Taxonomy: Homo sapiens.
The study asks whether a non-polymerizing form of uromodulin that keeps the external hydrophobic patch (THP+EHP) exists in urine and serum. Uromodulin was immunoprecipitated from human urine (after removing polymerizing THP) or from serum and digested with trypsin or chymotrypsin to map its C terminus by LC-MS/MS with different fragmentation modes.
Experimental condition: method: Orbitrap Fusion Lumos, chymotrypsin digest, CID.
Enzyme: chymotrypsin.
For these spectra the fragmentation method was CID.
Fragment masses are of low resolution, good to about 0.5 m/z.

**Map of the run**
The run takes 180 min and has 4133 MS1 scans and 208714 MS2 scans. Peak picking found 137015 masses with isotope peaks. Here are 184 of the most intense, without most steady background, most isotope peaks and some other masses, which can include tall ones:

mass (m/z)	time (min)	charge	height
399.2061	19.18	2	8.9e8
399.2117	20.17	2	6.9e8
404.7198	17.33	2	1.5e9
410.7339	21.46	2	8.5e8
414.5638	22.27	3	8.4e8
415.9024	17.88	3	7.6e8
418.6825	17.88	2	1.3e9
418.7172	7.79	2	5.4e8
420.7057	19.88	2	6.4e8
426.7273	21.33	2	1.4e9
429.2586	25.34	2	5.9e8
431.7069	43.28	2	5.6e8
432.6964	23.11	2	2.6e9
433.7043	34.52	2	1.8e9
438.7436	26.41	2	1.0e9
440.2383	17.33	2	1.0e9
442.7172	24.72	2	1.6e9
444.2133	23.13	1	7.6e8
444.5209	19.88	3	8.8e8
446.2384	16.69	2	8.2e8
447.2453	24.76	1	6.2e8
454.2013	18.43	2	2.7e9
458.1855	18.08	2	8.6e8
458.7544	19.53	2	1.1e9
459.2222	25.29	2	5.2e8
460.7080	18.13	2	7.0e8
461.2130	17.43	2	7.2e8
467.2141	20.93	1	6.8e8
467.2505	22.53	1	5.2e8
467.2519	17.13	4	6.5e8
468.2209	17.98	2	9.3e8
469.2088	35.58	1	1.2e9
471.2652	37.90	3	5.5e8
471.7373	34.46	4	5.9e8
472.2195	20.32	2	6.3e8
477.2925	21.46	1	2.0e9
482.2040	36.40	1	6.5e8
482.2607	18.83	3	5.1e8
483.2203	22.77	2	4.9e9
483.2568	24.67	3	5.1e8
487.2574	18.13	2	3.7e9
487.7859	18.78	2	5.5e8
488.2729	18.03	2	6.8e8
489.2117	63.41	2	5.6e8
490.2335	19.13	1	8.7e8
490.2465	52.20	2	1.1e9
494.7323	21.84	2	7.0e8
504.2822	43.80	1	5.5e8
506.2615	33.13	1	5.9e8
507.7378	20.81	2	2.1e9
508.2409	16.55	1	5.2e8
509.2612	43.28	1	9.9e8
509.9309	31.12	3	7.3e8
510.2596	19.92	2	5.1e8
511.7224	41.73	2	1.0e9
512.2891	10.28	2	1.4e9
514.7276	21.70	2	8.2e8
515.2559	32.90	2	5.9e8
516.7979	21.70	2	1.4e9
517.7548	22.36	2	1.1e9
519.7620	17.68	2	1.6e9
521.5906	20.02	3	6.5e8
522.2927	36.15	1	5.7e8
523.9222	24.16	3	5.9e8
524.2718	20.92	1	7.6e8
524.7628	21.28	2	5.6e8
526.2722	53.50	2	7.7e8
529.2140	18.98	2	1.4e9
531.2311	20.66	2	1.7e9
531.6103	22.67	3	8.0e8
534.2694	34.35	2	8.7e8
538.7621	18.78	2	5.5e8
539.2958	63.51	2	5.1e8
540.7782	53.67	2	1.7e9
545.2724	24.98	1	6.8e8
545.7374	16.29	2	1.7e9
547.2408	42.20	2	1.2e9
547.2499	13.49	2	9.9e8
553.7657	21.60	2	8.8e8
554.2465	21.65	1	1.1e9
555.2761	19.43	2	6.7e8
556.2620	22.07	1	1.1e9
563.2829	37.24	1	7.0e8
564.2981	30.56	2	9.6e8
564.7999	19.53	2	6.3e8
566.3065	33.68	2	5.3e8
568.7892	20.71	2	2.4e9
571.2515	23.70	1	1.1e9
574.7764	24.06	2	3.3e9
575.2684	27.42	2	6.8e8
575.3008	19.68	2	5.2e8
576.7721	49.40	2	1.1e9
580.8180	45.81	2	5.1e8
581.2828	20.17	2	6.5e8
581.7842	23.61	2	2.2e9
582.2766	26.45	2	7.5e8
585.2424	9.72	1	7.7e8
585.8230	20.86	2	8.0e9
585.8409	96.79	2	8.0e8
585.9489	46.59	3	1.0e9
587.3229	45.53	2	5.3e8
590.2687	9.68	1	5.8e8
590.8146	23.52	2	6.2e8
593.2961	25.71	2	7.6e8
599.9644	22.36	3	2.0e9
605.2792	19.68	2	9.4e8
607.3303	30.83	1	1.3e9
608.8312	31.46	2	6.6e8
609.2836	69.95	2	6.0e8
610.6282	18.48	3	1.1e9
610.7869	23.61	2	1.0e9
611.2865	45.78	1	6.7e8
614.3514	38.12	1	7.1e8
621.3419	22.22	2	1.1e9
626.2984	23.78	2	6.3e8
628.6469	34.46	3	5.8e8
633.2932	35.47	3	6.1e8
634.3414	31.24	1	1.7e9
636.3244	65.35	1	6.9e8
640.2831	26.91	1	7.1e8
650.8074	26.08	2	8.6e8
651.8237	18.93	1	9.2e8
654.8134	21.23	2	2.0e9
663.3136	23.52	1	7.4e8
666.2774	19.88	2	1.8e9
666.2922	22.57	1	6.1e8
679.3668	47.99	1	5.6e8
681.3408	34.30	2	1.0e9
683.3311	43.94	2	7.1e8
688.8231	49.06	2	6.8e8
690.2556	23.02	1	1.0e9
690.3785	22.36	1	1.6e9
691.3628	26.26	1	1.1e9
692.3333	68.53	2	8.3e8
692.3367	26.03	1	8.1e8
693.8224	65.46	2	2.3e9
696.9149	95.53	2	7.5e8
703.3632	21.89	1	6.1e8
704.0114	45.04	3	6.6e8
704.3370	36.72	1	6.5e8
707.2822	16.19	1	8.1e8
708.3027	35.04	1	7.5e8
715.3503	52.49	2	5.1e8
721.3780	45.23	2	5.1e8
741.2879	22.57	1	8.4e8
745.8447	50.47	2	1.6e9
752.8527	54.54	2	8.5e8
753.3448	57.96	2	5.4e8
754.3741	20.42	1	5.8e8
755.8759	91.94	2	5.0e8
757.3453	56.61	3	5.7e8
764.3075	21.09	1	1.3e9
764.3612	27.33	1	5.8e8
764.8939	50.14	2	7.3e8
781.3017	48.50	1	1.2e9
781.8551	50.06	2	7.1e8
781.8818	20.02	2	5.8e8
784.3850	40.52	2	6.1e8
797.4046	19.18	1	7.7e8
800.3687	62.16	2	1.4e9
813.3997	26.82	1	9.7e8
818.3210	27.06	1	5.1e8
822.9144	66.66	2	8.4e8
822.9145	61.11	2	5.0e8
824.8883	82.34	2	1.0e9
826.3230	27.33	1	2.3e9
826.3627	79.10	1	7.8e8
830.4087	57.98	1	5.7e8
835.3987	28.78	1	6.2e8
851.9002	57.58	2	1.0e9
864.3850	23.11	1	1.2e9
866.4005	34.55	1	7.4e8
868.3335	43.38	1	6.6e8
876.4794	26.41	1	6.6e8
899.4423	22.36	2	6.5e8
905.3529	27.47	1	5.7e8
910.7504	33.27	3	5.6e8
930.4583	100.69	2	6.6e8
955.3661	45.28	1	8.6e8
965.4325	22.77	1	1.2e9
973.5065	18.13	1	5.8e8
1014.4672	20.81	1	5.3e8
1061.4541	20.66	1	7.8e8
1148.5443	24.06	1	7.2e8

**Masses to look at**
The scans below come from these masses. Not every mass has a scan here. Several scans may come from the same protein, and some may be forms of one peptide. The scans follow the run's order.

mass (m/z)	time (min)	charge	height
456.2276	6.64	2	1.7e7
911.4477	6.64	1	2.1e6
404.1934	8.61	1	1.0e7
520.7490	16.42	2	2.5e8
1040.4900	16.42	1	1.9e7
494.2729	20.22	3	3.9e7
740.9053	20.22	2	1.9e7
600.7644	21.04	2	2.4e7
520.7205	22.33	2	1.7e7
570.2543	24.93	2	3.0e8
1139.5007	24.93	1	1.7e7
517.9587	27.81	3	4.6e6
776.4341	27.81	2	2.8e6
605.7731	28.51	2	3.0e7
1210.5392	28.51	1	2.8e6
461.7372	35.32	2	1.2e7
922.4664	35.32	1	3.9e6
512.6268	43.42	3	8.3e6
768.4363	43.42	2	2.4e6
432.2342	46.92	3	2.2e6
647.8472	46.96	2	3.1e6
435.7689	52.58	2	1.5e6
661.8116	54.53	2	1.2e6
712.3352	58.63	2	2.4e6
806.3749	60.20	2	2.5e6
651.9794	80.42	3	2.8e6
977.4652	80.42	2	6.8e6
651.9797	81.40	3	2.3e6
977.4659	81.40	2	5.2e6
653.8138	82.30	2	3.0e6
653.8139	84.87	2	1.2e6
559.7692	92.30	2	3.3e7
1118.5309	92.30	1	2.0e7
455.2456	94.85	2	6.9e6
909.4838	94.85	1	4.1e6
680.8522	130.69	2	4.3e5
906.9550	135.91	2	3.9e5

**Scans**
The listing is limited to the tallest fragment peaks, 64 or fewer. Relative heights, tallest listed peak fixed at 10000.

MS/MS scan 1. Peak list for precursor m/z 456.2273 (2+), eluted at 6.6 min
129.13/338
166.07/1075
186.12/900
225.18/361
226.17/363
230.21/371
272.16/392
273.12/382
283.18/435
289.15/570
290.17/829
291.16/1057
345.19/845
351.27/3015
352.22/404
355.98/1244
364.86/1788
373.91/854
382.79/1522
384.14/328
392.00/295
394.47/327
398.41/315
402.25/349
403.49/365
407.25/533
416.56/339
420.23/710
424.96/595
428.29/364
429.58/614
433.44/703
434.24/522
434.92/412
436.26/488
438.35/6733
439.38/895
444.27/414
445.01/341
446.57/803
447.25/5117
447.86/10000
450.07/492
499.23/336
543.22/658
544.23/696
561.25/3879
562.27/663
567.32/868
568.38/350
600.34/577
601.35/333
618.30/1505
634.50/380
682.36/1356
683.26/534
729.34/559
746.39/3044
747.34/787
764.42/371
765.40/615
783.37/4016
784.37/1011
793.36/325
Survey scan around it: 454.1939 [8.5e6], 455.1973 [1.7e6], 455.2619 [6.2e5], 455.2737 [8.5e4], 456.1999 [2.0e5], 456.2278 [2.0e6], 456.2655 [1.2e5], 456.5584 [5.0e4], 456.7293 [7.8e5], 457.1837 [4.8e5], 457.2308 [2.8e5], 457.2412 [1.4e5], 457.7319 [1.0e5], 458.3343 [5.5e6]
Identified fragments:
  166.07 y1+
  230.21 b2+
  345.19 b3+
  351.27 y3+
  352.22 y3+ isotope
  373.91 b7++
  428.29 b4-H2O+
  447.25 p-H2O++
  543.22 b5-H2O+
  544.23 b5-NH3+
  561.25 b5+
  562.27 b5+ isotope
  567.32 y5+
  568.38 y5+ isotope
  600.34 b6-H2O+
  618.30 b6+
  682.36 y6+
  683.26 y6+ isotope
  729.34 b7-NH3+
  746.39 b7+
  747.34 b7+ isotope
  765.40 y7-H2O+
  783.37 y7+
  784.37 y7+ isotope
Putative IDs:
1. KTDTDGKF | 0.99
Source protein: Protein AMBP (AMBP, P02760)

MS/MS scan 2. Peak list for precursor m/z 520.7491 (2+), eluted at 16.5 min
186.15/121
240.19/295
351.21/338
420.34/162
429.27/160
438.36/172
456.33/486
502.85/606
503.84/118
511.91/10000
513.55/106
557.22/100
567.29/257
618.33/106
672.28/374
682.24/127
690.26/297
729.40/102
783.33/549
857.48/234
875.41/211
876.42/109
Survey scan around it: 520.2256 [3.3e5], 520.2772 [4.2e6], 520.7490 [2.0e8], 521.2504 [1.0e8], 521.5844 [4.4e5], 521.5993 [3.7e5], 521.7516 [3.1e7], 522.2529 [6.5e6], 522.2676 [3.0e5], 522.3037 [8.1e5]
Compared with scan 1, the neutral mass is about 129.04 Da heavier. Shared peaks include scan 1's y3+, y5+ and y7+. Moved by the same mass: scan 1's b5+ to 690.26 (b6+ here), b7+ to 875.41 (b8+ here).
Identified fragments:
  240.19 b2-H2O+
  351.21 y3+
  511.91 p-H2O++
  557.22 b5-H2O+
  567.29 y5+
  672.28 b6-H2O+
  690.26 b6+
  783.33 y7+
  857.48 b8-H2O+
  875.41 b8+
  876.42 b8+ isotope
Putative IDs:
1. EKTDTDGKF | 0.99
Source protein: Protein AMBP (AMBP, P02760)

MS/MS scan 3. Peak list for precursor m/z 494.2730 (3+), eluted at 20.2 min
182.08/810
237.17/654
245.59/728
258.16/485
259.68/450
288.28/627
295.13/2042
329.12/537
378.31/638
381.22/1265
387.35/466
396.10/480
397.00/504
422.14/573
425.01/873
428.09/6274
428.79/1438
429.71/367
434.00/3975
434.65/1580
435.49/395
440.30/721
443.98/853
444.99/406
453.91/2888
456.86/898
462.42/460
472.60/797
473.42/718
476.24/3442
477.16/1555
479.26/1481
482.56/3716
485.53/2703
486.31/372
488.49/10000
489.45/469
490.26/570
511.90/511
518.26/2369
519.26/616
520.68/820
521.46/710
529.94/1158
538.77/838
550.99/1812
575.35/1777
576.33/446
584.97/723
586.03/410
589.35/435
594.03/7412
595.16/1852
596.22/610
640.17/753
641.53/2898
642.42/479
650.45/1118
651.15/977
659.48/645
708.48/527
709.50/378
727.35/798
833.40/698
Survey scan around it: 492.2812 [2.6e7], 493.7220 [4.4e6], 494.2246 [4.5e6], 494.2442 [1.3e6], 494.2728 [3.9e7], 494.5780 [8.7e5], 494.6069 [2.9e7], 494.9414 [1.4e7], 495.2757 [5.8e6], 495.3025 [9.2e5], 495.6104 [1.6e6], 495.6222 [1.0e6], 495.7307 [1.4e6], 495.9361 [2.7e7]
Identified fragments:
  182.08 y1+
  259.68 b4++
  295.13 y2+
  381.22 b3+
  387.35 b7++
  434.00 b12+++
  443.98 b8++
  453.91 y8++
  476.24 y4-H2O+
  482.56 y9++
  488.49 p-H2O+++
  518.26 b4+
  519.26 b4+ isotope
  529.94 b10++
  550.99 y10++
  575.35 b5+
  576.33 b5+ isotope
  594.03 b11++
  641.53 b12-H2O++
  650.45 b12++
  708.48 y6+
Putative IDs:
1. SRHHGPTITAKLY | 0.99
Source protein: Protein AMBP (AMBP, P02760)

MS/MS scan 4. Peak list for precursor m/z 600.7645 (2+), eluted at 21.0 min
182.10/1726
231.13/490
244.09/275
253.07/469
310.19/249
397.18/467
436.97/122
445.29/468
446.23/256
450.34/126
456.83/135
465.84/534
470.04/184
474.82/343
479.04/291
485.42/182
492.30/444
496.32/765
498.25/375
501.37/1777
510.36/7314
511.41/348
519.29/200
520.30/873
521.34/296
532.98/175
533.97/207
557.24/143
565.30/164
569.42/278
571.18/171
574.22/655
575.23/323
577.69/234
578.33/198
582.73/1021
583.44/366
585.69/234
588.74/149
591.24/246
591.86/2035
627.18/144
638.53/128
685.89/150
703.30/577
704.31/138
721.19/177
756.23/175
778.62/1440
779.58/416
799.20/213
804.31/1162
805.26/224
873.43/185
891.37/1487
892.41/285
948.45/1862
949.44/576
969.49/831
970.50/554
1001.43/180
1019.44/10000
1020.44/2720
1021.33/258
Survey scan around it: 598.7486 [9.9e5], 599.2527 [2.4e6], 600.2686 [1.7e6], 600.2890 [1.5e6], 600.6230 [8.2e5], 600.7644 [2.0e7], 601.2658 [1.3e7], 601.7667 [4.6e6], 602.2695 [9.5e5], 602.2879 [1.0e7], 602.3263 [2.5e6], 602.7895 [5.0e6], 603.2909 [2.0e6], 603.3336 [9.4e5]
Identified fragments:
  182.10 y1+
  253.07 y2+
  310.19 y3+
  397.18 y4+
  445.29 b4+
  498.25 y5+
  501.37 b10-H2O++
  510.36 b10++
  574.22 b5+
  575.23 b5+ isotope
  591.86 p-H2O++
  703.30 b6+
  704.31 b6+ isotope
  804.31 b7+
  805.26 b7+ isotope
  891.37 b8+
  892.41 b8+ isotope
  948.45 b9+
  949.44 b9+ isotope
  1001.43 b10-H2O+
  1019.44 b10+
  1020.44 b10+ isotope
Putative IDs:
1. KGVC[Carbamidomethyl]EETSGAY | 0.99
Source protein: Protein AMBP (AMBP, P02760)

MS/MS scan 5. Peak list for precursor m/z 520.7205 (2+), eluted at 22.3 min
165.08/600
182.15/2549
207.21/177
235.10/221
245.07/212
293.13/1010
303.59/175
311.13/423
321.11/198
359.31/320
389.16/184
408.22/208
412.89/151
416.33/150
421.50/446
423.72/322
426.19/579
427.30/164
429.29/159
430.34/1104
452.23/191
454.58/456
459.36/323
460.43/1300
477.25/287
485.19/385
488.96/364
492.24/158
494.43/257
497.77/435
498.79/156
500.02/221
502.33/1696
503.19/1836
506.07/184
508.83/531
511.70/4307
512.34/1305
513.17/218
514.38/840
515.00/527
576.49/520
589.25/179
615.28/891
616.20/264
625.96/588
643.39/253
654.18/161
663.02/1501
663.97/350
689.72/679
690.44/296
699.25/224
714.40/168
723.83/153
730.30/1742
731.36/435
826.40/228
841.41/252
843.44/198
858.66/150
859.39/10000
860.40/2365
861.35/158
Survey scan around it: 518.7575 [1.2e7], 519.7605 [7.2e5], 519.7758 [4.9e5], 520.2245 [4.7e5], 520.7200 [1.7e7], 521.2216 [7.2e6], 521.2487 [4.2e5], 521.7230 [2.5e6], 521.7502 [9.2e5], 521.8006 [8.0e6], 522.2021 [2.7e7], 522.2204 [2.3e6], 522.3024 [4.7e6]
Identified fragments:
  165.08 y1-NH3+
  182.15 y1+
  293.13 y2-H2O+
  311.13 y2+
  408.22 y3-H2O+
  426.19 y3+
  427.30 y3+ isotope
  430.34 b7++
  452.23 b4+
  511.70 p-H2O++
  615.28 b5+
  616.20 b5+ isotope
  730.30 b6+
  731.36 b6+ isotope
  841.41 b7-H2O+
  859.39 b7+
  860.40 b7+ isotope
Putative IDs:
1. VHTNYDEY | 0.99
Source protein: Protein AMBP (AMBP, P02760)

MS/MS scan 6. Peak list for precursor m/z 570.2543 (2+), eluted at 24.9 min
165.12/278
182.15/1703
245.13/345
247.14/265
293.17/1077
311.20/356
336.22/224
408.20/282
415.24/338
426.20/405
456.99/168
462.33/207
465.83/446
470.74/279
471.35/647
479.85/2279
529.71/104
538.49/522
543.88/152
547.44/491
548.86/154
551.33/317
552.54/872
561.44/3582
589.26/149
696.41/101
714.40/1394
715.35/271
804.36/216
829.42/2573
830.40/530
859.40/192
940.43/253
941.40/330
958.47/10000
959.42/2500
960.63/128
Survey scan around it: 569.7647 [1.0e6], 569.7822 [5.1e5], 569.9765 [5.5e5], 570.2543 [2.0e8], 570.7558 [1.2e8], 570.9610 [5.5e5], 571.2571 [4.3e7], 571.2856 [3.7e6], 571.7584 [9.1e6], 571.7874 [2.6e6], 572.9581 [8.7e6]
Against scan 5, the neutral mass is about 99.07 Da heavier. Recurring here: scan 5's y1+, y2+ and y3+. Shifted by that mass, divided by the ion's charge: scan 5's b4+ to 551.33 (b5+ here), b5+ to 714.40 (b6+ here), b6+ to 829.42 (b7+ here), b7+ to 958.47 (b8+ here), b7++ to 479.85 (b8++ here).
Identified fragments:
  165.12 y1-NH3+
  182.15 y1+
  293.17 y2-H2O+
  311.20 y2+
  336.22 b3+
  408.20 y3-H2O+
  415.24 b7++
  426.20 y3+
  462.33 y7-H2O++
  479.85 b8++
  551.33 b5+
  561.44 p-H2O++
  589.26 y4+
  696.41 b6-H2O+
  714.40 b6+
  715.35 b6+ isotope
  804.36 y6+
  829.42 b7+
  830.40 b7+ isotope
  940.43 b8-H2O+
  958.47 b8+
  959.42 b8+ isotope
Putative IDs:
1. VVHTNYDEY | 0.99
Source protein: Protein AMBP (AMBP, P02760)

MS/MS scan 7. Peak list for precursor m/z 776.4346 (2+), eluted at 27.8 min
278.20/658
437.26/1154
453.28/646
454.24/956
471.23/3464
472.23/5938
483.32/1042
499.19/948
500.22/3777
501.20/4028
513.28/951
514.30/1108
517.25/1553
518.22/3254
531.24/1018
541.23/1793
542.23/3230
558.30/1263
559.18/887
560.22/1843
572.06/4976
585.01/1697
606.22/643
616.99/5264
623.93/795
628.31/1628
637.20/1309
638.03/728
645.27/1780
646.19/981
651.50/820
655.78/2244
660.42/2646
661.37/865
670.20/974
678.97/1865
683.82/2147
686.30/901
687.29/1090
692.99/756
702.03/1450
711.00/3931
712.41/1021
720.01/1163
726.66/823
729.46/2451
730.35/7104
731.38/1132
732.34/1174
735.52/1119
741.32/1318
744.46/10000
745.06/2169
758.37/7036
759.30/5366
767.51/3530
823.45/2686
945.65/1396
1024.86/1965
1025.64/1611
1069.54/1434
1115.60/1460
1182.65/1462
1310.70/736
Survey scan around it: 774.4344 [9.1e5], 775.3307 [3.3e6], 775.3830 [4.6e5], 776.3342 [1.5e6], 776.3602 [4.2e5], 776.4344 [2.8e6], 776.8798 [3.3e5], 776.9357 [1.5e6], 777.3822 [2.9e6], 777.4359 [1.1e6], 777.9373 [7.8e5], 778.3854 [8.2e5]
Identified fragments:
  483.32 b4+
  616.99 b10++
  655.78 y11++
  711.00 b12++ or y12-H2O++
  712.41 b6-NH3+
  720.01 y12++
  729.46 b6+
  767.51 p-H2O++
  823.45 y7+
  1069.54 y9+
  1115.60 b9-H2O+
  1182.65 y10+
  1310.70 y11+
Putative IDs:
1. LKKIMDRM[Oxidation]TVSTL | 0.95
Source protein: Protein AMBP (AMBP, P02760)

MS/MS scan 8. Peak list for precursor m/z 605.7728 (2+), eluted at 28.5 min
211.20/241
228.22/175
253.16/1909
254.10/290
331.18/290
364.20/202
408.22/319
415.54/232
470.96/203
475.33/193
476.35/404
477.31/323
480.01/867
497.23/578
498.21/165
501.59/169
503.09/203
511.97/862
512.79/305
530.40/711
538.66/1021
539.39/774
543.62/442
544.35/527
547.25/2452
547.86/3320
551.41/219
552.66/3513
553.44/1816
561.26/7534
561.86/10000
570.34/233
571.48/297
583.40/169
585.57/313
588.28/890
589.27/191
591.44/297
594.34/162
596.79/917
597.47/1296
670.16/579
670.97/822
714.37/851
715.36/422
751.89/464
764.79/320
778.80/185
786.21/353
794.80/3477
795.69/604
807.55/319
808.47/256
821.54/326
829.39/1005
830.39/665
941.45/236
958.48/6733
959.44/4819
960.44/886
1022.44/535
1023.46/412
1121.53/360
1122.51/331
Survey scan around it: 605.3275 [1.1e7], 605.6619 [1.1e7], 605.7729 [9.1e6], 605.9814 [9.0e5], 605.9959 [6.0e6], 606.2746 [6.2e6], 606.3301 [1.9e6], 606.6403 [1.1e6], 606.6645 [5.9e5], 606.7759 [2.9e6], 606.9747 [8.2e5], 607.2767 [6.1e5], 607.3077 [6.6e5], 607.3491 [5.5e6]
Against scan 6, this peptide measures about 71.04 Da heavier. The peaks in common include scan 6's b5+, b6+, b7+, b8+ and b8++. Moved by the same mass: that scan's y1+ to 253.16 (y2+ here), y3+ to 497.23 (y4+ here).
Identified fragments:
  253.16 y2+
  364.20 y3-H2O+
  480.01 b8++
  497.23 y4+
  498.21 y4+ isotope
  547.25 y9-H2O++
  551.41 b5+
  561.26 b9++
  596.79 p-H2O++
  714.37 b6+
  715.36 b6+ isotope
  829.39 b7+
  830.39 b7+ isotope
  941.45 b8-NH3+
  958.48 b8+
  959.44 b8+ isotope
  1121.53 b9+
Putative IDs:
1. VVHTNYDEYA | 0.99
Source protein: Protein AMBP (AMBP, P02760)

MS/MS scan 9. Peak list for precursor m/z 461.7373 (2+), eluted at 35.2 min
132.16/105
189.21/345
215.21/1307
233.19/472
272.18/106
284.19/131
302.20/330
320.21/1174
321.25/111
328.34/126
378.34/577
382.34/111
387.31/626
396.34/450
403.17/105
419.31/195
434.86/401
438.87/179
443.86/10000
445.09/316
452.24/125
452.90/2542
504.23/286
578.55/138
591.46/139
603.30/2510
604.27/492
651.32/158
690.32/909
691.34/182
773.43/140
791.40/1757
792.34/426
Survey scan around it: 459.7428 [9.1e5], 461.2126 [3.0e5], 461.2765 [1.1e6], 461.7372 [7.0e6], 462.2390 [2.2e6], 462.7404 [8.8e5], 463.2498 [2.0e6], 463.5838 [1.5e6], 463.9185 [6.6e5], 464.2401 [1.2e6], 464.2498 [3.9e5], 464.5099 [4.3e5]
Identified fragments:
  132.16 y1+
  215.21 y2-H2O+
  233.19 y2+
  320.21 y3+
  396.34 b7++
  452.90 p-H2O++
  504.23 b4+
  603.30 b5+
  604.27 b5+ isotope
  690.32 b6+
  691.34 b6+ isotope
  791.40 b7+
  792.34 b7+ isotope
Putative IDs:
1. DRMTVSTL | 0.99
Source protein: Protein AMBP (AMBP, P02760)

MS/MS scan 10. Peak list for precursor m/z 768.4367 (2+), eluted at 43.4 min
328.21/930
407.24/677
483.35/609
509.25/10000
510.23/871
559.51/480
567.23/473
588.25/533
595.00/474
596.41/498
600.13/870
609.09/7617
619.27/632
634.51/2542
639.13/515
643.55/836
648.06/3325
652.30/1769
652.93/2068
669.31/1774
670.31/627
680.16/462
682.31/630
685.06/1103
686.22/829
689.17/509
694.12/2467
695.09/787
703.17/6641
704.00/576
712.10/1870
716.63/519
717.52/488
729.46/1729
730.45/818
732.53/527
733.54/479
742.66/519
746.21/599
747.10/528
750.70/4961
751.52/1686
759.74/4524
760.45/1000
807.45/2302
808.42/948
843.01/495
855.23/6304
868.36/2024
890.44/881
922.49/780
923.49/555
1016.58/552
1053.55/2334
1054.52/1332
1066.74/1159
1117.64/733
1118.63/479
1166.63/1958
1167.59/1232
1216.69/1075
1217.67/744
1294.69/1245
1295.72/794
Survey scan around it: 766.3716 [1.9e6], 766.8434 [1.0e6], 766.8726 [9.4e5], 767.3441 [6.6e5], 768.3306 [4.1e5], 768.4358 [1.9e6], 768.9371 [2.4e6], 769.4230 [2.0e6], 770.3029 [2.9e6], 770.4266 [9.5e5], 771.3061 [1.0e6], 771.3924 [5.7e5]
Compared with scan 7, the neutral mass is about 16.00 Da lighter. The peaks in common include that scan's b4+ and b6+. Moved by the same mass, divided by the ion's charge: scan 7's b10++ to 609.09, y7+ to 807.45, y9+ to 1053.55, y10+ to 1166.63, y11+ to 1294.69.
Identified fragments:
  483.35 b4+
  509.25 b8++
  596.41 b5-H2O+
  609.09 b10++
  648.06 y11++
  703.17 b12++ or y12-H2O++
  712.10 y12++
  729.46 b6+
  730.45 b6+ isotope
  759.74 p-H2O++
  807.45 y7+
  808.42 y7+ isotope
  922.49 y8+
  923.49 y8+ isotope
  1016.58 b8+
  1053.55 y9+
  1054.52 y9+ isotope
  1117.64 b9+
  1118.63 b9+ isotope
  1166.63 y10+
  1167.59 y10+ isotope
  1216.69 b10+
  1217.67 b10+ isotope
  1294.69 y11+
  1295.72 y11+ isotope
Putative IDs:
1. LKKIMDRMTVSTL | 0.99
Source protein: Protein AMBP (AMBP, P02760)

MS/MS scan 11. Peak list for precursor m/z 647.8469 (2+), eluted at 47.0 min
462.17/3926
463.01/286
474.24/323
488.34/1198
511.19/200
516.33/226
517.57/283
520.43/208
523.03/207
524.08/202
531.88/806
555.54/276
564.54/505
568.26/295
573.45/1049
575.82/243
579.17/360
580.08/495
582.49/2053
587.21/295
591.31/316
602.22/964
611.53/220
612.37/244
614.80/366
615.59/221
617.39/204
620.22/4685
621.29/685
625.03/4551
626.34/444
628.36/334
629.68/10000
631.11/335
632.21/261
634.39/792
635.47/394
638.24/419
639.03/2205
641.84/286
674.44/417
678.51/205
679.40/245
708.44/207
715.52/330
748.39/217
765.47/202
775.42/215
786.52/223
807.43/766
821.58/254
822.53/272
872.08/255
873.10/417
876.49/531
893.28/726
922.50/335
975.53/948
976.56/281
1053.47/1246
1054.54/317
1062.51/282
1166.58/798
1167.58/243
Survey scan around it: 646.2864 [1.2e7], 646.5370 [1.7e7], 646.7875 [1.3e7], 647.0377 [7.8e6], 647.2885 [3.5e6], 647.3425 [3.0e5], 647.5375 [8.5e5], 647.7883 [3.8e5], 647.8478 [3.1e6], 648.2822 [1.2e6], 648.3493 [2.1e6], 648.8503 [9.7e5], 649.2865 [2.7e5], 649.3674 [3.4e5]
Relative to scan 10, the neutral mass is about 241.18 Da lighter. The peaks in common include scan 10's y7+, y8+, y9+ and y10+. Shifted by that mass: that scan's b6+ to 488.34 (b4+ here), b8+ to 775.42 (b6+ here), b9+ to 876.49 (b7+ here), b10+ to 975.53 (b8+ here).
Identified fragments:
  462.17 y8++
  488.34 b4+
  531.88 b9++
  573.45 b10-H2O++
  582.49 b10++
  626.34 b5-H2O+
  639.03 p-H2O++
  775.42 b6+
  807.43 y7+
  876.49 b7+
  922.50 y8+
  975.53 b8+
  976.56 b8+ isotope
  1053.47 y9+
  1054.54 y9+ isotope
  1062.51 b9+
  1166.58 y10+
  1167.58 y10+ isotope
Putative IDs:
1. KIMDRMTVSTL | 0.99
Source protein: Protein AMBP (AMBP, P02760)

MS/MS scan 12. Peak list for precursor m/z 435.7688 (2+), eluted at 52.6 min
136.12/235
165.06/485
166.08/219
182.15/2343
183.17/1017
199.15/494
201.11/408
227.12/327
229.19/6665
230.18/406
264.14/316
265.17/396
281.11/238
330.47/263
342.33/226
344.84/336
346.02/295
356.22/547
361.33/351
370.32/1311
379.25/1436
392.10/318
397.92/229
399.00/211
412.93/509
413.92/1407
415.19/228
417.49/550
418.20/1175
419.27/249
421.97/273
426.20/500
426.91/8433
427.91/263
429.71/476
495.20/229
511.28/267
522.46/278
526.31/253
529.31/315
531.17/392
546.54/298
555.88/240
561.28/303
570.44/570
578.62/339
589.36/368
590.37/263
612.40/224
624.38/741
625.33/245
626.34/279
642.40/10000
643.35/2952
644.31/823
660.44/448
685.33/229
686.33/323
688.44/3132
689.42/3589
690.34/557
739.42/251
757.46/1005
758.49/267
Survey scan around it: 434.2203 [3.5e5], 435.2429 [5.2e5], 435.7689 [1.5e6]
Identified fragments:
  199.15 a2+
  227.12 b2+
  229.19 y2+
  342.33 y3+
  426.91 p-H2O++
  511.28 b5-H2O+
  529.31 b5+
  624.38 b6-H2O+
  626.34 y6-H2O+
  642.40 b6+
  643.35 b6+ isotope
  757.46 y7+
  758.49 y7+ isotope
Putative IDs:
1. LLSQSIPI | 0.90

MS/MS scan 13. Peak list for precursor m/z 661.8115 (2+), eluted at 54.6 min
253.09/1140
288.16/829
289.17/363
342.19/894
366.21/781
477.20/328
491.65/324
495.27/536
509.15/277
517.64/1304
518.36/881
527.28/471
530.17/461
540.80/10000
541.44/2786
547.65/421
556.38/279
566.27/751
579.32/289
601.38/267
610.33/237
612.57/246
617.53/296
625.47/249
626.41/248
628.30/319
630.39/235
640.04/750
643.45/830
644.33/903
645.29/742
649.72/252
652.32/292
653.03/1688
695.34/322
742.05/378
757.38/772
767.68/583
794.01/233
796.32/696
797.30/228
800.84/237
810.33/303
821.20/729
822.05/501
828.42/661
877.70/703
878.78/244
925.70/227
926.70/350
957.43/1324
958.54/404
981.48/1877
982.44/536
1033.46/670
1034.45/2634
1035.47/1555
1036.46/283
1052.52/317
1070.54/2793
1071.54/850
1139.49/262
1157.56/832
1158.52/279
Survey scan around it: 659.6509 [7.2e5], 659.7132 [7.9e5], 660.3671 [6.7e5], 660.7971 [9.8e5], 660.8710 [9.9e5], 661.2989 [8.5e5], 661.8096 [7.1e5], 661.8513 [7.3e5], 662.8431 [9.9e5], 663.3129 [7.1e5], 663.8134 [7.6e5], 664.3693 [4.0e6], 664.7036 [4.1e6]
Identified fragments:
  253.09 y2+
  366.21 y3+
  477.20 y4-H2O+
  495.27 y4+
  527.28 b6+
  566.27 y5+
  610.33 b7-H2O+
  628.30 b7+
  653.03 p-H2O++
  695.34 y6+
  757.38 b8+
  796.32 y7+
  797.30 y7+ isotope
  810.33 b9-H2O+
  828.42 b9+
  957.43 b10+
  958.54 b10+ isotope
  1052.52 b11-H2O+
  1070.54 b11+
  1071.54 b11+ isotope
  1139.49 b12-H2O+
  1157.56 b12+
  1158.52 b12+ isotope
Putative IDs:
1. VLGEGATEAEISM[Oxidation] | 0.98
Source protein: Protein AMBP (AMBP, P02760)

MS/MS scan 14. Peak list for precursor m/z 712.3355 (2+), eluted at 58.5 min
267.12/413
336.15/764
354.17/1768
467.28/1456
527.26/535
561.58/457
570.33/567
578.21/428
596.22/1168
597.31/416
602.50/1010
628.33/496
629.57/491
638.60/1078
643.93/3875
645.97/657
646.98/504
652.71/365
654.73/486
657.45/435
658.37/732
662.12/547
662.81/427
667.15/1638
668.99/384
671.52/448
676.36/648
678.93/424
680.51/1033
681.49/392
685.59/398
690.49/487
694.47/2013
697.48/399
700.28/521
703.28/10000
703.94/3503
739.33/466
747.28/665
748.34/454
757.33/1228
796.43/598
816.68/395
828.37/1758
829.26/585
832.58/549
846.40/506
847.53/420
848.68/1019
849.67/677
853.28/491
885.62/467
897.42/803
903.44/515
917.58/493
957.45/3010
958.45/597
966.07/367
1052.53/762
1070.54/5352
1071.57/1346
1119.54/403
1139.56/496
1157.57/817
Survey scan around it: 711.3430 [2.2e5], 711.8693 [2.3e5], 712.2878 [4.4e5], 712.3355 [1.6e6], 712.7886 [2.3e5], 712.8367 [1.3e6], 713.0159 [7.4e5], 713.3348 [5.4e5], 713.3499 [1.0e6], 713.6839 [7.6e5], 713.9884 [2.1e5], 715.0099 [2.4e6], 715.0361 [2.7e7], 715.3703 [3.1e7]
Compared with scan 13, the neutral mass is about 101.05 Da heavier. Recurring here: scan 13's b6+, b7+, b8+, b9+, b10+, b11+ and b12+. Moved by the same mass: that scan's y2+ to 354.17 (y3+ here), y3+ to 467.28 (y4+ here), y4+ to 596.22 (y5+ here), y5+ to 667.15 (y6+ here), y6+ to 796.43 (y7+ here).
Identified fragments:
  267.12 y2+
  336.15 y3-H2O+
  354.17 y3+
  467.28 y4+
  527.26 b6+
  578.21 y5-H2O+
  596.22 y5+
  597.31 y5+ isotope
  628.33 b7+
  667.15 y6+
  703.28 p-H2O++
  739.33 b8-H2O+
  757.33 b8+
  796.43 y7+
  828.37 b9+
  829.26 b9+ isotope
  897.42 y8+
  957.45 b10+
  958.45 b10+ isotope
  1052.53 b11-H2O+
  1070.54 b11+
  1071.57 b11+ isotope
  1139.56 b12-H2O+
  1157.57 b12+
Putative IDs:
1. VLGEGATEAEISM[Oxidation]T | 0.99
Source protein: Protein AMBP (AMBP, P02760)

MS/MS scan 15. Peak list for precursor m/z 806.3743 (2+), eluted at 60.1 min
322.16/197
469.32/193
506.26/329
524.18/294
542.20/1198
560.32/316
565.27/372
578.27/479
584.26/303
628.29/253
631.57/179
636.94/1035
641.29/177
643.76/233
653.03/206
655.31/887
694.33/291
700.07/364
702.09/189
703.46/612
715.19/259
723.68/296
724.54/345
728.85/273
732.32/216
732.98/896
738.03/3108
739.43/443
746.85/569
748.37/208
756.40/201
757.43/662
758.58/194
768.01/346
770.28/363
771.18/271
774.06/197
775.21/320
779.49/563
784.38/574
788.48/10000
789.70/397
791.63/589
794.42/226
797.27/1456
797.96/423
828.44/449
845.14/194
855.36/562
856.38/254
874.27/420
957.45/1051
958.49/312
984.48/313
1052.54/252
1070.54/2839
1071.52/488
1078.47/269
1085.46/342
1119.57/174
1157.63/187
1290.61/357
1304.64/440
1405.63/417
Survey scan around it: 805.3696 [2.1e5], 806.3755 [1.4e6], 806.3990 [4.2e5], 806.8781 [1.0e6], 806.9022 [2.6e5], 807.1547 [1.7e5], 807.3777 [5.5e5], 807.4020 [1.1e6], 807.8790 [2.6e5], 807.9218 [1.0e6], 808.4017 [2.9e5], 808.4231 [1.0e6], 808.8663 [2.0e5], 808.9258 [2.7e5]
Compared with scan 14, this peptide measures about 188.08 Da heavier. The peaks in common include that scan's b7+, b8+, b9+, b10+, b11+ and b12+. Moved by the same mass: that scan's y3+ to 542.20 (y5+ here), y4+ to 655.31 (y6+ here), y5+ to 784.38 (y7+ here), y6+ to 855.36 (y8+ here), y7+ to 984.48 (y9+ here).
Identified fragments:
  524.18 y5-H2O+
  542.20 y5+
  628.29 b7+
  655.31 y6+
  739.43 b8-H2O+
  757.43 b8+
  758.58 b8+ isotope
  784.38 y7+
  797.27 p-H2O++
  828.44 b9+
  855.36 y8+
  856.38 y8+ isotope
  957.45 b10+
  958.49 b10+ isotope
  984.48 y9+
  1052.54 b11-H2O+
  1070.54 b11+
  1071.52 b11+ isotope
  1085.46 y10+
  1157.63 b12+
  1304.64 b13+
  1405.63 b14+
Putative IDs:
1. VLGEGATEAEISM[Oxidation]TST | 0.99
Source protein: Protein AMBP (AMBP, P02760)

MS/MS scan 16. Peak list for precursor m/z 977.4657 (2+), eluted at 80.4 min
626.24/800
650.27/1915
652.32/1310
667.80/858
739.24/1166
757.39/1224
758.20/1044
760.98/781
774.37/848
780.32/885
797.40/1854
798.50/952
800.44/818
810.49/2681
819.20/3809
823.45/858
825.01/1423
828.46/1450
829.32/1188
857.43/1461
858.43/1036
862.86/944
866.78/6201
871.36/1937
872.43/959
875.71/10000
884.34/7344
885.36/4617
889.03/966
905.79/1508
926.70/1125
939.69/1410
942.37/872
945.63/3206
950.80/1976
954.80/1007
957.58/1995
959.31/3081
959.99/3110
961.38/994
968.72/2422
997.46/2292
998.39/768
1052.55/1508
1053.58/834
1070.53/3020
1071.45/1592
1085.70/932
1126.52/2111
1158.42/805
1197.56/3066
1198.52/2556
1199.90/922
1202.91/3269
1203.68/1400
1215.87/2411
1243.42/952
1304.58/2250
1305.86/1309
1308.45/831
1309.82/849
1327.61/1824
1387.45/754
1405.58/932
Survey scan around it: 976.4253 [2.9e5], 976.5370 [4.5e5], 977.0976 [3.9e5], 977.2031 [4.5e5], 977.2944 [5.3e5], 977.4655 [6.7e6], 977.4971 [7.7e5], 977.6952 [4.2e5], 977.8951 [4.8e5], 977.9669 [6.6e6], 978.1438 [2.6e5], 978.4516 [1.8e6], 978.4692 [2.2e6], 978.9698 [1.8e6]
Compared with scan 15, the neutral mass is about 342.18 Da heavier. Recurring here: scan 15's b8+, b9+, b10+, b11+, b13+ and b14+. Shifted by that mass: scan 15's y5+ to 884.34 (y7+ here), y6+ to 997.46 (y8+ here), y7+ to 1126.52 (y9+ here), y8+ to 1197.56 (y10+ here).
Identified fragments:
  650.27 y5+
  757.39 b8+
  780.32 y6-NH3+
  797.40 y6+
  798.50 y6+ isotope
  800.44 a9+
  810.49 b9-H2O+
  828.46 b9+
  871.36 y16++
  875.71 b17++
  884.34 y7+
  885.36 y7+ isotope
  957.58 b10+
  968.72 p-H2O++
  997.46 y8+
  998.39 y8+ isotope
  1052.55 b11-H2O+
  1053.58 b11-H2O+ isotope
  1070.53 b11+
  1071.45 b11+ isotope
  1126.52 y9+
  1197.56 y10+
  1198.52 y10+ isotope
  1304.58 b13+
  1387.45 b14-H2O+
  1405.58 b14+
Putative IDs:
1. VLGEGATEAEISM[Oxidation]TSTRW | 0.99
Source protein: Protein AMBP (AMBP, P02760)

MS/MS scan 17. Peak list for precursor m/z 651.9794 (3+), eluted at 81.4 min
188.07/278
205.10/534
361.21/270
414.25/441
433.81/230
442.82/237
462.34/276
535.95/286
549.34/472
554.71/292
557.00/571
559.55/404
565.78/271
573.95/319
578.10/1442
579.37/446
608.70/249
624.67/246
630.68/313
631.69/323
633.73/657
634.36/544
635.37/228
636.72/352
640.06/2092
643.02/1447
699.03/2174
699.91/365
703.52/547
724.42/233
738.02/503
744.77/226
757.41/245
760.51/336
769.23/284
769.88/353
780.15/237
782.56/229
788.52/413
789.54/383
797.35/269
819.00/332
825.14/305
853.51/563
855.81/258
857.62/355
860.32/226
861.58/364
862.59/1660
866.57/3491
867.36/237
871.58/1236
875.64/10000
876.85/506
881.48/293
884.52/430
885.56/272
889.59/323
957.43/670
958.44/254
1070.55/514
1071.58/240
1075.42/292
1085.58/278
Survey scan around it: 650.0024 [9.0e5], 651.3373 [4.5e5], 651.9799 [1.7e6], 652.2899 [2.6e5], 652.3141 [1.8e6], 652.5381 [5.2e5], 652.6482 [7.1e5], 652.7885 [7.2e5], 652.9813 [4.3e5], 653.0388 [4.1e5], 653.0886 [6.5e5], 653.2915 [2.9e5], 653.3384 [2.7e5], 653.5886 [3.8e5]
Same neutral mass as scan 16, in a different charge state. The peaks in common include that scan's b8+, b10+, b11+, b17++, y7+ and y16++.
Identified fragments:
  205.10 y1+
  361.21 y2+
  462.34 y3+
  549.34 y4+
  757.41 b8+
  862.59 y16-H2O++
  866.57 b17-H2O++
  871.58 y16++
  875.64 b17++
  884.52 y7+
  885.56 y7+ isotope
  957.43 b10+
  958.44 b10+ isotope
  1070.55 b11+
  1071.58 b11+ isotope
Putative IDs:
1. VLGEGATEAEISM[Oxidation]TSTRW | 0.99
Source protein: Protein AMBP (AMBP, P02760)

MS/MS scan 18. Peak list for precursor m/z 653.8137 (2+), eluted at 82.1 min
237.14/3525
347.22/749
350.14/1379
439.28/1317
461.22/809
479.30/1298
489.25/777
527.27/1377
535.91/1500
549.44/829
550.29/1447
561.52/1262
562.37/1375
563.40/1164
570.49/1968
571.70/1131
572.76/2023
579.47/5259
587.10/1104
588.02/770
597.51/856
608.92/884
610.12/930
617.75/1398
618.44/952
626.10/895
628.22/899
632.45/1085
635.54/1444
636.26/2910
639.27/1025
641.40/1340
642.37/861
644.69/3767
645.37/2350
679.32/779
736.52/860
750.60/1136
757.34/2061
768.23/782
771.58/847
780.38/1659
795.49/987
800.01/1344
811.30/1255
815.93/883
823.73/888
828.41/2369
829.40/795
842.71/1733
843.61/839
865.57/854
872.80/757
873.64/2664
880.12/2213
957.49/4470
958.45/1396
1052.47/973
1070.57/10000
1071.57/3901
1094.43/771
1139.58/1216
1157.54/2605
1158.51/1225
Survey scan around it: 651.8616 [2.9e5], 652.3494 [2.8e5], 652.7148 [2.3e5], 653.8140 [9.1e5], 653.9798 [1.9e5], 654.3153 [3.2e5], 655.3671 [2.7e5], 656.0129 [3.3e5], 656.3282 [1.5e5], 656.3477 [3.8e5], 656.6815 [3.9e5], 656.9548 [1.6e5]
Relative to scan 13, this peptide measures about 16.00 Da lighter. Shared peaks include that scan's b6+, b7+, b8+, b9+, b10+, b11+ and b12+. Moved by the same mass: that scan's y2+ to 237.14, y3+ to 350.14, y4+ to 479.30, y5+ to 550.29, y6+ to 679.32.
Identified fragments:
  237.14 y2+
  350.14 y3+
  461.22 y4-H2O+
  479.30 y4+
  527.27 b6+
  550.29 y5+
  628.22 b7+
  644.69 p-H2O++
  679.32 y6+
  757.34 b8+
  780.38 y7+
  828.41 b9+
  829.40 b9+ isotope
  957.49 b10+
  958.45 b10+ isotope
  1052.47 b11-H2O+
  1070.57 b11+
  1071.57 b11+ isotope
  1094.43 y11+
  1139.58 b12-H2O+
  1157.54 b12+
  1158.51 b12+ isotope
Putative IDs:
1. VLGEGATEAEISM | 0.99
Source protein: Protein AMBP (AMBP, P02760)

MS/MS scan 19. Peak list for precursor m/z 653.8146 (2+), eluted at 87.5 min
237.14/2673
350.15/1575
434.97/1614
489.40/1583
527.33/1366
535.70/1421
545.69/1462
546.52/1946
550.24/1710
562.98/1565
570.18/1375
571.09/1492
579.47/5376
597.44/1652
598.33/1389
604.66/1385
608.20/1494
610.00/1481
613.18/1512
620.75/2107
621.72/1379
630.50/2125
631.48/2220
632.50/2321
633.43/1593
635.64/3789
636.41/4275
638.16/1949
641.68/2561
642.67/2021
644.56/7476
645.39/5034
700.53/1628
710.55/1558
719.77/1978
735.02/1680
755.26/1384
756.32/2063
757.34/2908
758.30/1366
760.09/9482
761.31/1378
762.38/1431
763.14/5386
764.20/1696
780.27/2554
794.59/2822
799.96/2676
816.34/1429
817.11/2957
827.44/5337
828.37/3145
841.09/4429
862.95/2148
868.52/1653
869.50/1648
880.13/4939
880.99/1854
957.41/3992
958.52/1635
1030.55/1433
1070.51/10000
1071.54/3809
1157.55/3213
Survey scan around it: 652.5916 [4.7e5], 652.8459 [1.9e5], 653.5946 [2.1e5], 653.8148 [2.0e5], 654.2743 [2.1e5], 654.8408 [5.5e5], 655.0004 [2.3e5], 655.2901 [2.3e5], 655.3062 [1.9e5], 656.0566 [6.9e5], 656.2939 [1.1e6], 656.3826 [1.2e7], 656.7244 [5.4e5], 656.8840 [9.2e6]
Same precursor as scan 18, but 5 min later. Recurring here: scan 18's b8+, b10+, b11+, b12+, y2+, y3+, y5+ and y7+.
Identified fragments:
  237.14 y2+
  350.15 y3+
  527.33 b6+
  550.24 y5+
  644.56 p-H2O++
  757.34 b8+
  758.30 b8+ isotope
  780.27 y7+
  957.41 b10+
  958.52 b10+ isotope
  1070.51 b11+
  1071.54 b11+ isotope
  1157.55 b12+
Putative IDs:
1. VLGEGATEAEISM | 0.99
Source protein: Protein AMBP (AMBP, P02760)

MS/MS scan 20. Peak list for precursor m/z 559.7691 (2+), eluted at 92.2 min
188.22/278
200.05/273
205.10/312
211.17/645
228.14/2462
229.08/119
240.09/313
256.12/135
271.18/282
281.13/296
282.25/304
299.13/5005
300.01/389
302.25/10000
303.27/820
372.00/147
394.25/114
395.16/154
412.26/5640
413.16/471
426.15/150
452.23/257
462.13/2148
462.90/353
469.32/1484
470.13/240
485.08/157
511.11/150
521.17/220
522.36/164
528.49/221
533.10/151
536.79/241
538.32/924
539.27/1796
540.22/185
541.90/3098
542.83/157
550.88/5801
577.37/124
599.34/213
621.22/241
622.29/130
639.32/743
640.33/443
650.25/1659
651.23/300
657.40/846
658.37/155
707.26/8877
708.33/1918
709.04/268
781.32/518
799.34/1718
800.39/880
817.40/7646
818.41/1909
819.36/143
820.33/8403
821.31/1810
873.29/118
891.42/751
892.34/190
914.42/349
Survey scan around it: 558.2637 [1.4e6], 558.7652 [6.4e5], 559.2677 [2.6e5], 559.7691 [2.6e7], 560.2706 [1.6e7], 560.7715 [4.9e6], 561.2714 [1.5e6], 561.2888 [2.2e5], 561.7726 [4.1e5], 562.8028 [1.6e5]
Identified fragments:
  200.05 a2+
  205.10 y1+
  211.17 b2-NH3+
  228.14 b2+
  271.18 a3+
  281.13 b3-H2O+
  282.25 b3-NH3+
  299.13 b3+
  302.25 y2+
  412.26 b4+
  413.16 b4+ isotope
  452.23 b5-NH3+
  462.13 y3+
  469.32 b5+
  470.13 b5+ isotope
  538.32 b6-H2O+
  539.27 b6-NH3+
  540.22 b6-NH3+ isotope
  550.88 p-H2O++
  639.32 b7-H2O+
  650.25 y5+
  651.23 y5+ isotope
  657.40 b7+
  658.37 b7+ isotope
  707.26 y6+
  708.33 y6+ isotope
  799.34 b8-H2O+
  817.40 b8+
  818.41 b8+ isotope
  820.33 y7+
  821.31 y7+ isotope
  891.42 y8+
  892.34 y8+ isotope
  914.42 b9+
Putative IDs:
1. NLAIGSTC[Carbamidomethyl]PW | 0.99
Source protein: Protein AMBP (AMBP, P02760)

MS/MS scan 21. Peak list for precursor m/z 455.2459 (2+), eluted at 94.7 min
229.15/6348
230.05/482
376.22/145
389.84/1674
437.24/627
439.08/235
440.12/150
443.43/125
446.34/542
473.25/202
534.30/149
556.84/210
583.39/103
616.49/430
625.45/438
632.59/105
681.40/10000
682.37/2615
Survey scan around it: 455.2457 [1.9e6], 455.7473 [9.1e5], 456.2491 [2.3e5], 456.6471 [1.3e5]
Identified fragments:
  229.15 y2+
  376.22 y3+
  389.84 b7++
  437.24 b4+
  446.34 p-H2O++
  473.25 y4+
  534.30 b5+
  681.40 b6+
  682.37 b6+ isotope
Putative IDs:
1. HADLPFPL | 0.99

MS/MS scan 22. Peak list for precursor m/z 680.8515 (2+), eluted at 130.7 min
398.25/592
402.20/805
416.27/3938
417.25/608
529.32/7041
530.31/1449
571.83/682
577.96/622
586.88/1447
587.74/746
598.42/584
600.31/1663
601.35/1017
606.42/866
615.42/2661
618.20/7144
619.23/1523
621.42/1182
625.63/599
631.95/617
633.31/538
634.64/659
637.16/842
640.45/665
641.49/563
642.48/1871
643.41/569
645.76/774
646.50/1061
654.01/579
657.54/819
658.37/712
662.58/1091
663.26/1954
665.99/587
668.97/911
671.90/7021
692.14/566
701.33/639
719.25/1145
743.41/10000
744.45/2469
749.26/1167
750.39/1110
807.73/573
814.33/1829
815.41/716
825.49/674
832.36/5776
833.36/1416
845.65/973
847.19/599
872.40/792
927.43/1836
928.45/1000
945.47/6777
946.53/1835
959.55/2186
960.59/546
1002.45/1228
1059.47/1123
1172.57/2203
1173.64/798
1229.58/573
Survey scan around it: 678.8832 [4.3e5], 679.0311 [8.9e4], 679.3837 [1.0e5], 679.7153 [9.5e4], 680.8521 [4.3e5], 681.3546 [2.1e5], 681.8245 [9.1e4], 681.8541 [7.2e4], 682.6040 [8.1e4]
Identified fragments:
  398.25 y5-H2O+
  402.20 b4+
  416.27 y5+
  417.25 y5+ isotope
  529.32 y6+
  530.31 y6+ isotope
  600.31 b6-H2O+
  618.20 b6+
  619.23 b6+ isotope
  642.48 y7+
  643.41 y7+ isotope
  671.90 p-H2O++
  701.33 b7-H2O+
  719.25 b7+
  743.41 y8+
  744.45 y8+ isotope
  814.33 b8-H2O+
  832.36 b8+
  833.36 b8+ isotope
  872.40 y9+
  927.43 b9-H2O+
  945.47 b9+
  946.53 b9+ isotope
  959.55 y10+
  960.59 y10+ isotope
  1002.45 b10+
  1059.47 b11+
  1172.57 b12+
  1173.64 b12+ isotope
  1229.58 b13+
Putative IDs:
1. SEGQSETILGGLGL | 0.99
Source protein: Aldo-keto reductase family 7 member A3 (AKR7A3, O95154)

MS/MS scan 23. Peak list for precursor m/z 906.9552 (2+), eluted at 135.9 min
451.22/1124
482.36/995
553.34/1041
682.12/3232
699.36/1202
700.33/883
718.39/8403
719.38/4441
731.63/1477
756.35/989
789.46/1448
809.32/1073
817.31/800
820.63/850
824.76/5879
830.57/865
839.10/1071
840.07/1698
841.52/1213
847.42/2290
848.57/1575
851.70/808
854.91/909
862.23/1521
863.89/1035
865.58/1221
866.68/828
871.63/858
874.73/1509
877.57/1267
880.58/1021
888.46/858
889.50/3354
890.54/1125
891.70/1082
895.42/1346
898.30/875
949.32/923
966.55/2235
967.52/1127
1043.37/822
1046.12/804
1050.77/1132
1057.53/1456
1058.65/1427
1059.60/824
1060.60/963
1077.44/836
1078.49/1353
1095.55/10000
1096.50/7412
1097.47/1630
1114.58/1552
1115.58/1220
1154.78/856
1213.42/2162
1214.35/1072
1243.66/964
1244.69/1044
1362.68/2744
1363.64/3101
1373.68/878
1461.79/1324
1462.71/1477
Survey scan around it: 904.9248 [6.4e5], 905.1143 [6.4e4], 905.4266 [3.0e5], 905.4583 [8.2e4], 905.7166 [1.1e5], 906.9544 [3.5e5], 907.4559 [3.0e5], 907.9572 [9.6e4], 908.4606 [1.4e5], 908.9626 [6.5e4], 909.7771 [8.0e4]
Identified fragments:
  451.22 y4+
  553.34 b6-NH3+
  699.36 b7+
  718.39 y7+
  719.38 y7+ isotope
  756.35 b8+
  847.42 y8+
  848.57 y8+ isotope
  966.55 b10+
  967.52 b10+ isotope
  1057.53 y10+
  1077.44 b11-H2O+
  1078.49 b11-NH3+
  1095.55 b11+
  1096.50 b11+ isotope
  1114.58 y11+
  1115.58 y11+ isotope
  1243.66 y12+
  1362.68 b14+
  1461.79 b15+
  1462.71 b15+ isotope
Putative IDs:
1. NLAAAEEGPLEPAVVDAF | 0.90
Source protein: Aldo-keto reductase family 7 member A3 (AKR7A3, O95154) (or a close relative)

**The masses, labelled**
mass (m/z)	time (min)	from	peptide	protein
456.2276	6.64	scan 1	KTDTDGKF	AMBP
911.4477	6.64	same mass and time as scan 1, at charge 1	KTDTDGKF	AMBP
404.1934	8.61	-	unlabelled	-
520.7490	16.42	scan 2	EKTDTDGKF	AMBP
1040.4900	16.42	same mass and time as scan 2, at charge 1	EKTDTDGKF	AMBP
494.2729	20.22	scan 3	SRHHGPTITAKLY	AMBP
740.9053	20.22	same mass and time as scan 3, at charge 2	SRHHGPTITAKLY	AMBP
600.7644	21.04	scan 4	KGVC[Carbamidomethyl]EETSGAY	AMBP
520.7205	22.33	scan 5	VHTNYDEY	AMBP
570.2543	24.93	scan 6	VVHTNYDEY	AMBP
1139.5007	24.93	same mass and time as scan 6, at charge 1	VVHTNYDEY	AMBP
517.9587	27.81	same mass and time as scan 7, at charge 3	LKKIMDRM[Oxidation]TVSTL	AMBP
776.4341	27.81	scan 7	LKKIMDRM[Oxidation]TVSTL	AMBP
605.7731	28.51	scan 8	VVHTNYDEYA	AMBP
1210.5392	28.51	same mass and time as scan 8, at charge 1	VVHTNYDEYA	AMBP
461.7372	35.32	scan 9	DRMTVSTL	AMBP
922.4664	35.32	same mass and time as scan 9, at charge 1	DRMTVSTL	AMBP
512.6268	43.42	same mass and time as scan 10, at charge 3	LKKIMDRMTVSTL	AMBP
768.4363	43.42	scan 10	LKKIMDRMTVSTL	AMBP
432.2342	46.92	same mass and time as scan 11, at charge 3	KIMDRMTVSTL	AMBP
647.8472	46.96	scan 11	KIMDRMTVSTL	AMBP
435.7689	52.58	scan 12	LLSQSIPI	-
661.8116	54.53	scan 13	VLGEGATEAEISM[Oxidation]	AMBP
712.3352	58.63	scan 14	VLGEGATEAEISM[Oxidation]T	AMBP
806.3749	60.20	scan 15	VLGEGATEAEISM[Oxidation]TST	AMBP
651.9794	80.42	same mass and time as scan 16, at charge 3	VLGEGATEAEISM[Oxidation]TSTRW	AMBP
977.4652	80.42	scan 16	VLGEGATEAEISM[Oxidation]TSTRW	AMBP
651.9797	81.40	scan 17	VLGEGATEAEISM[Oxidation]TSTRW	AMBP
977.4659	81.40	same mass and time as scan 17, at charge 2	VLGEGATEAEISM[Oxidation]TSTRW	AMBP
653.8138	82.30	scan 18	VLGEGATEAEISM	AMBP
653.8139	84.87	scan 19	VLGEGATEAEISM	AMBP
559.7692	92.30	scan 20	NLAIGSTC[Carbamidomethyl]PW	AMBP
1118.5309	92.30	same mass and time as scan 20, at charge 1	NLAIGSTC[Carbamidomethyl]PW	AMBP
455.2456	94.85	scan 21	HADLPFPL	-
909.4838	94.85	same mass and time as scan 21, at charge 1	HADLPFPL	-
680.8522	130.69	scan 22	SEGQSETILGGLGL	AKR7A3
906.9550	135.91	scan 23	NLAAAEEGPLEPAVVDAF	AKR7A3 (or a close relative)

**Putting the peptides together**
- Scans 1, 2, 3, 4, 5, 6, 7, 8, 9, 10, 11, 13, 14, 15, 16, 17, 18, 19 and 20: 15 peptides of Protein AMBP (AMBP, P02760). These scans cover residues 46-86, 88-107, 122-131 and 139-151 of its 352 residues.
- Scans 22 and 23: 2 peptides of Aldo-keto reductase family 7 member A3 (AKR7A3, O95154). These scans cover residues 50-63 and 298-315 of its 331 residues. 1 of the peptides could also come from a close relative.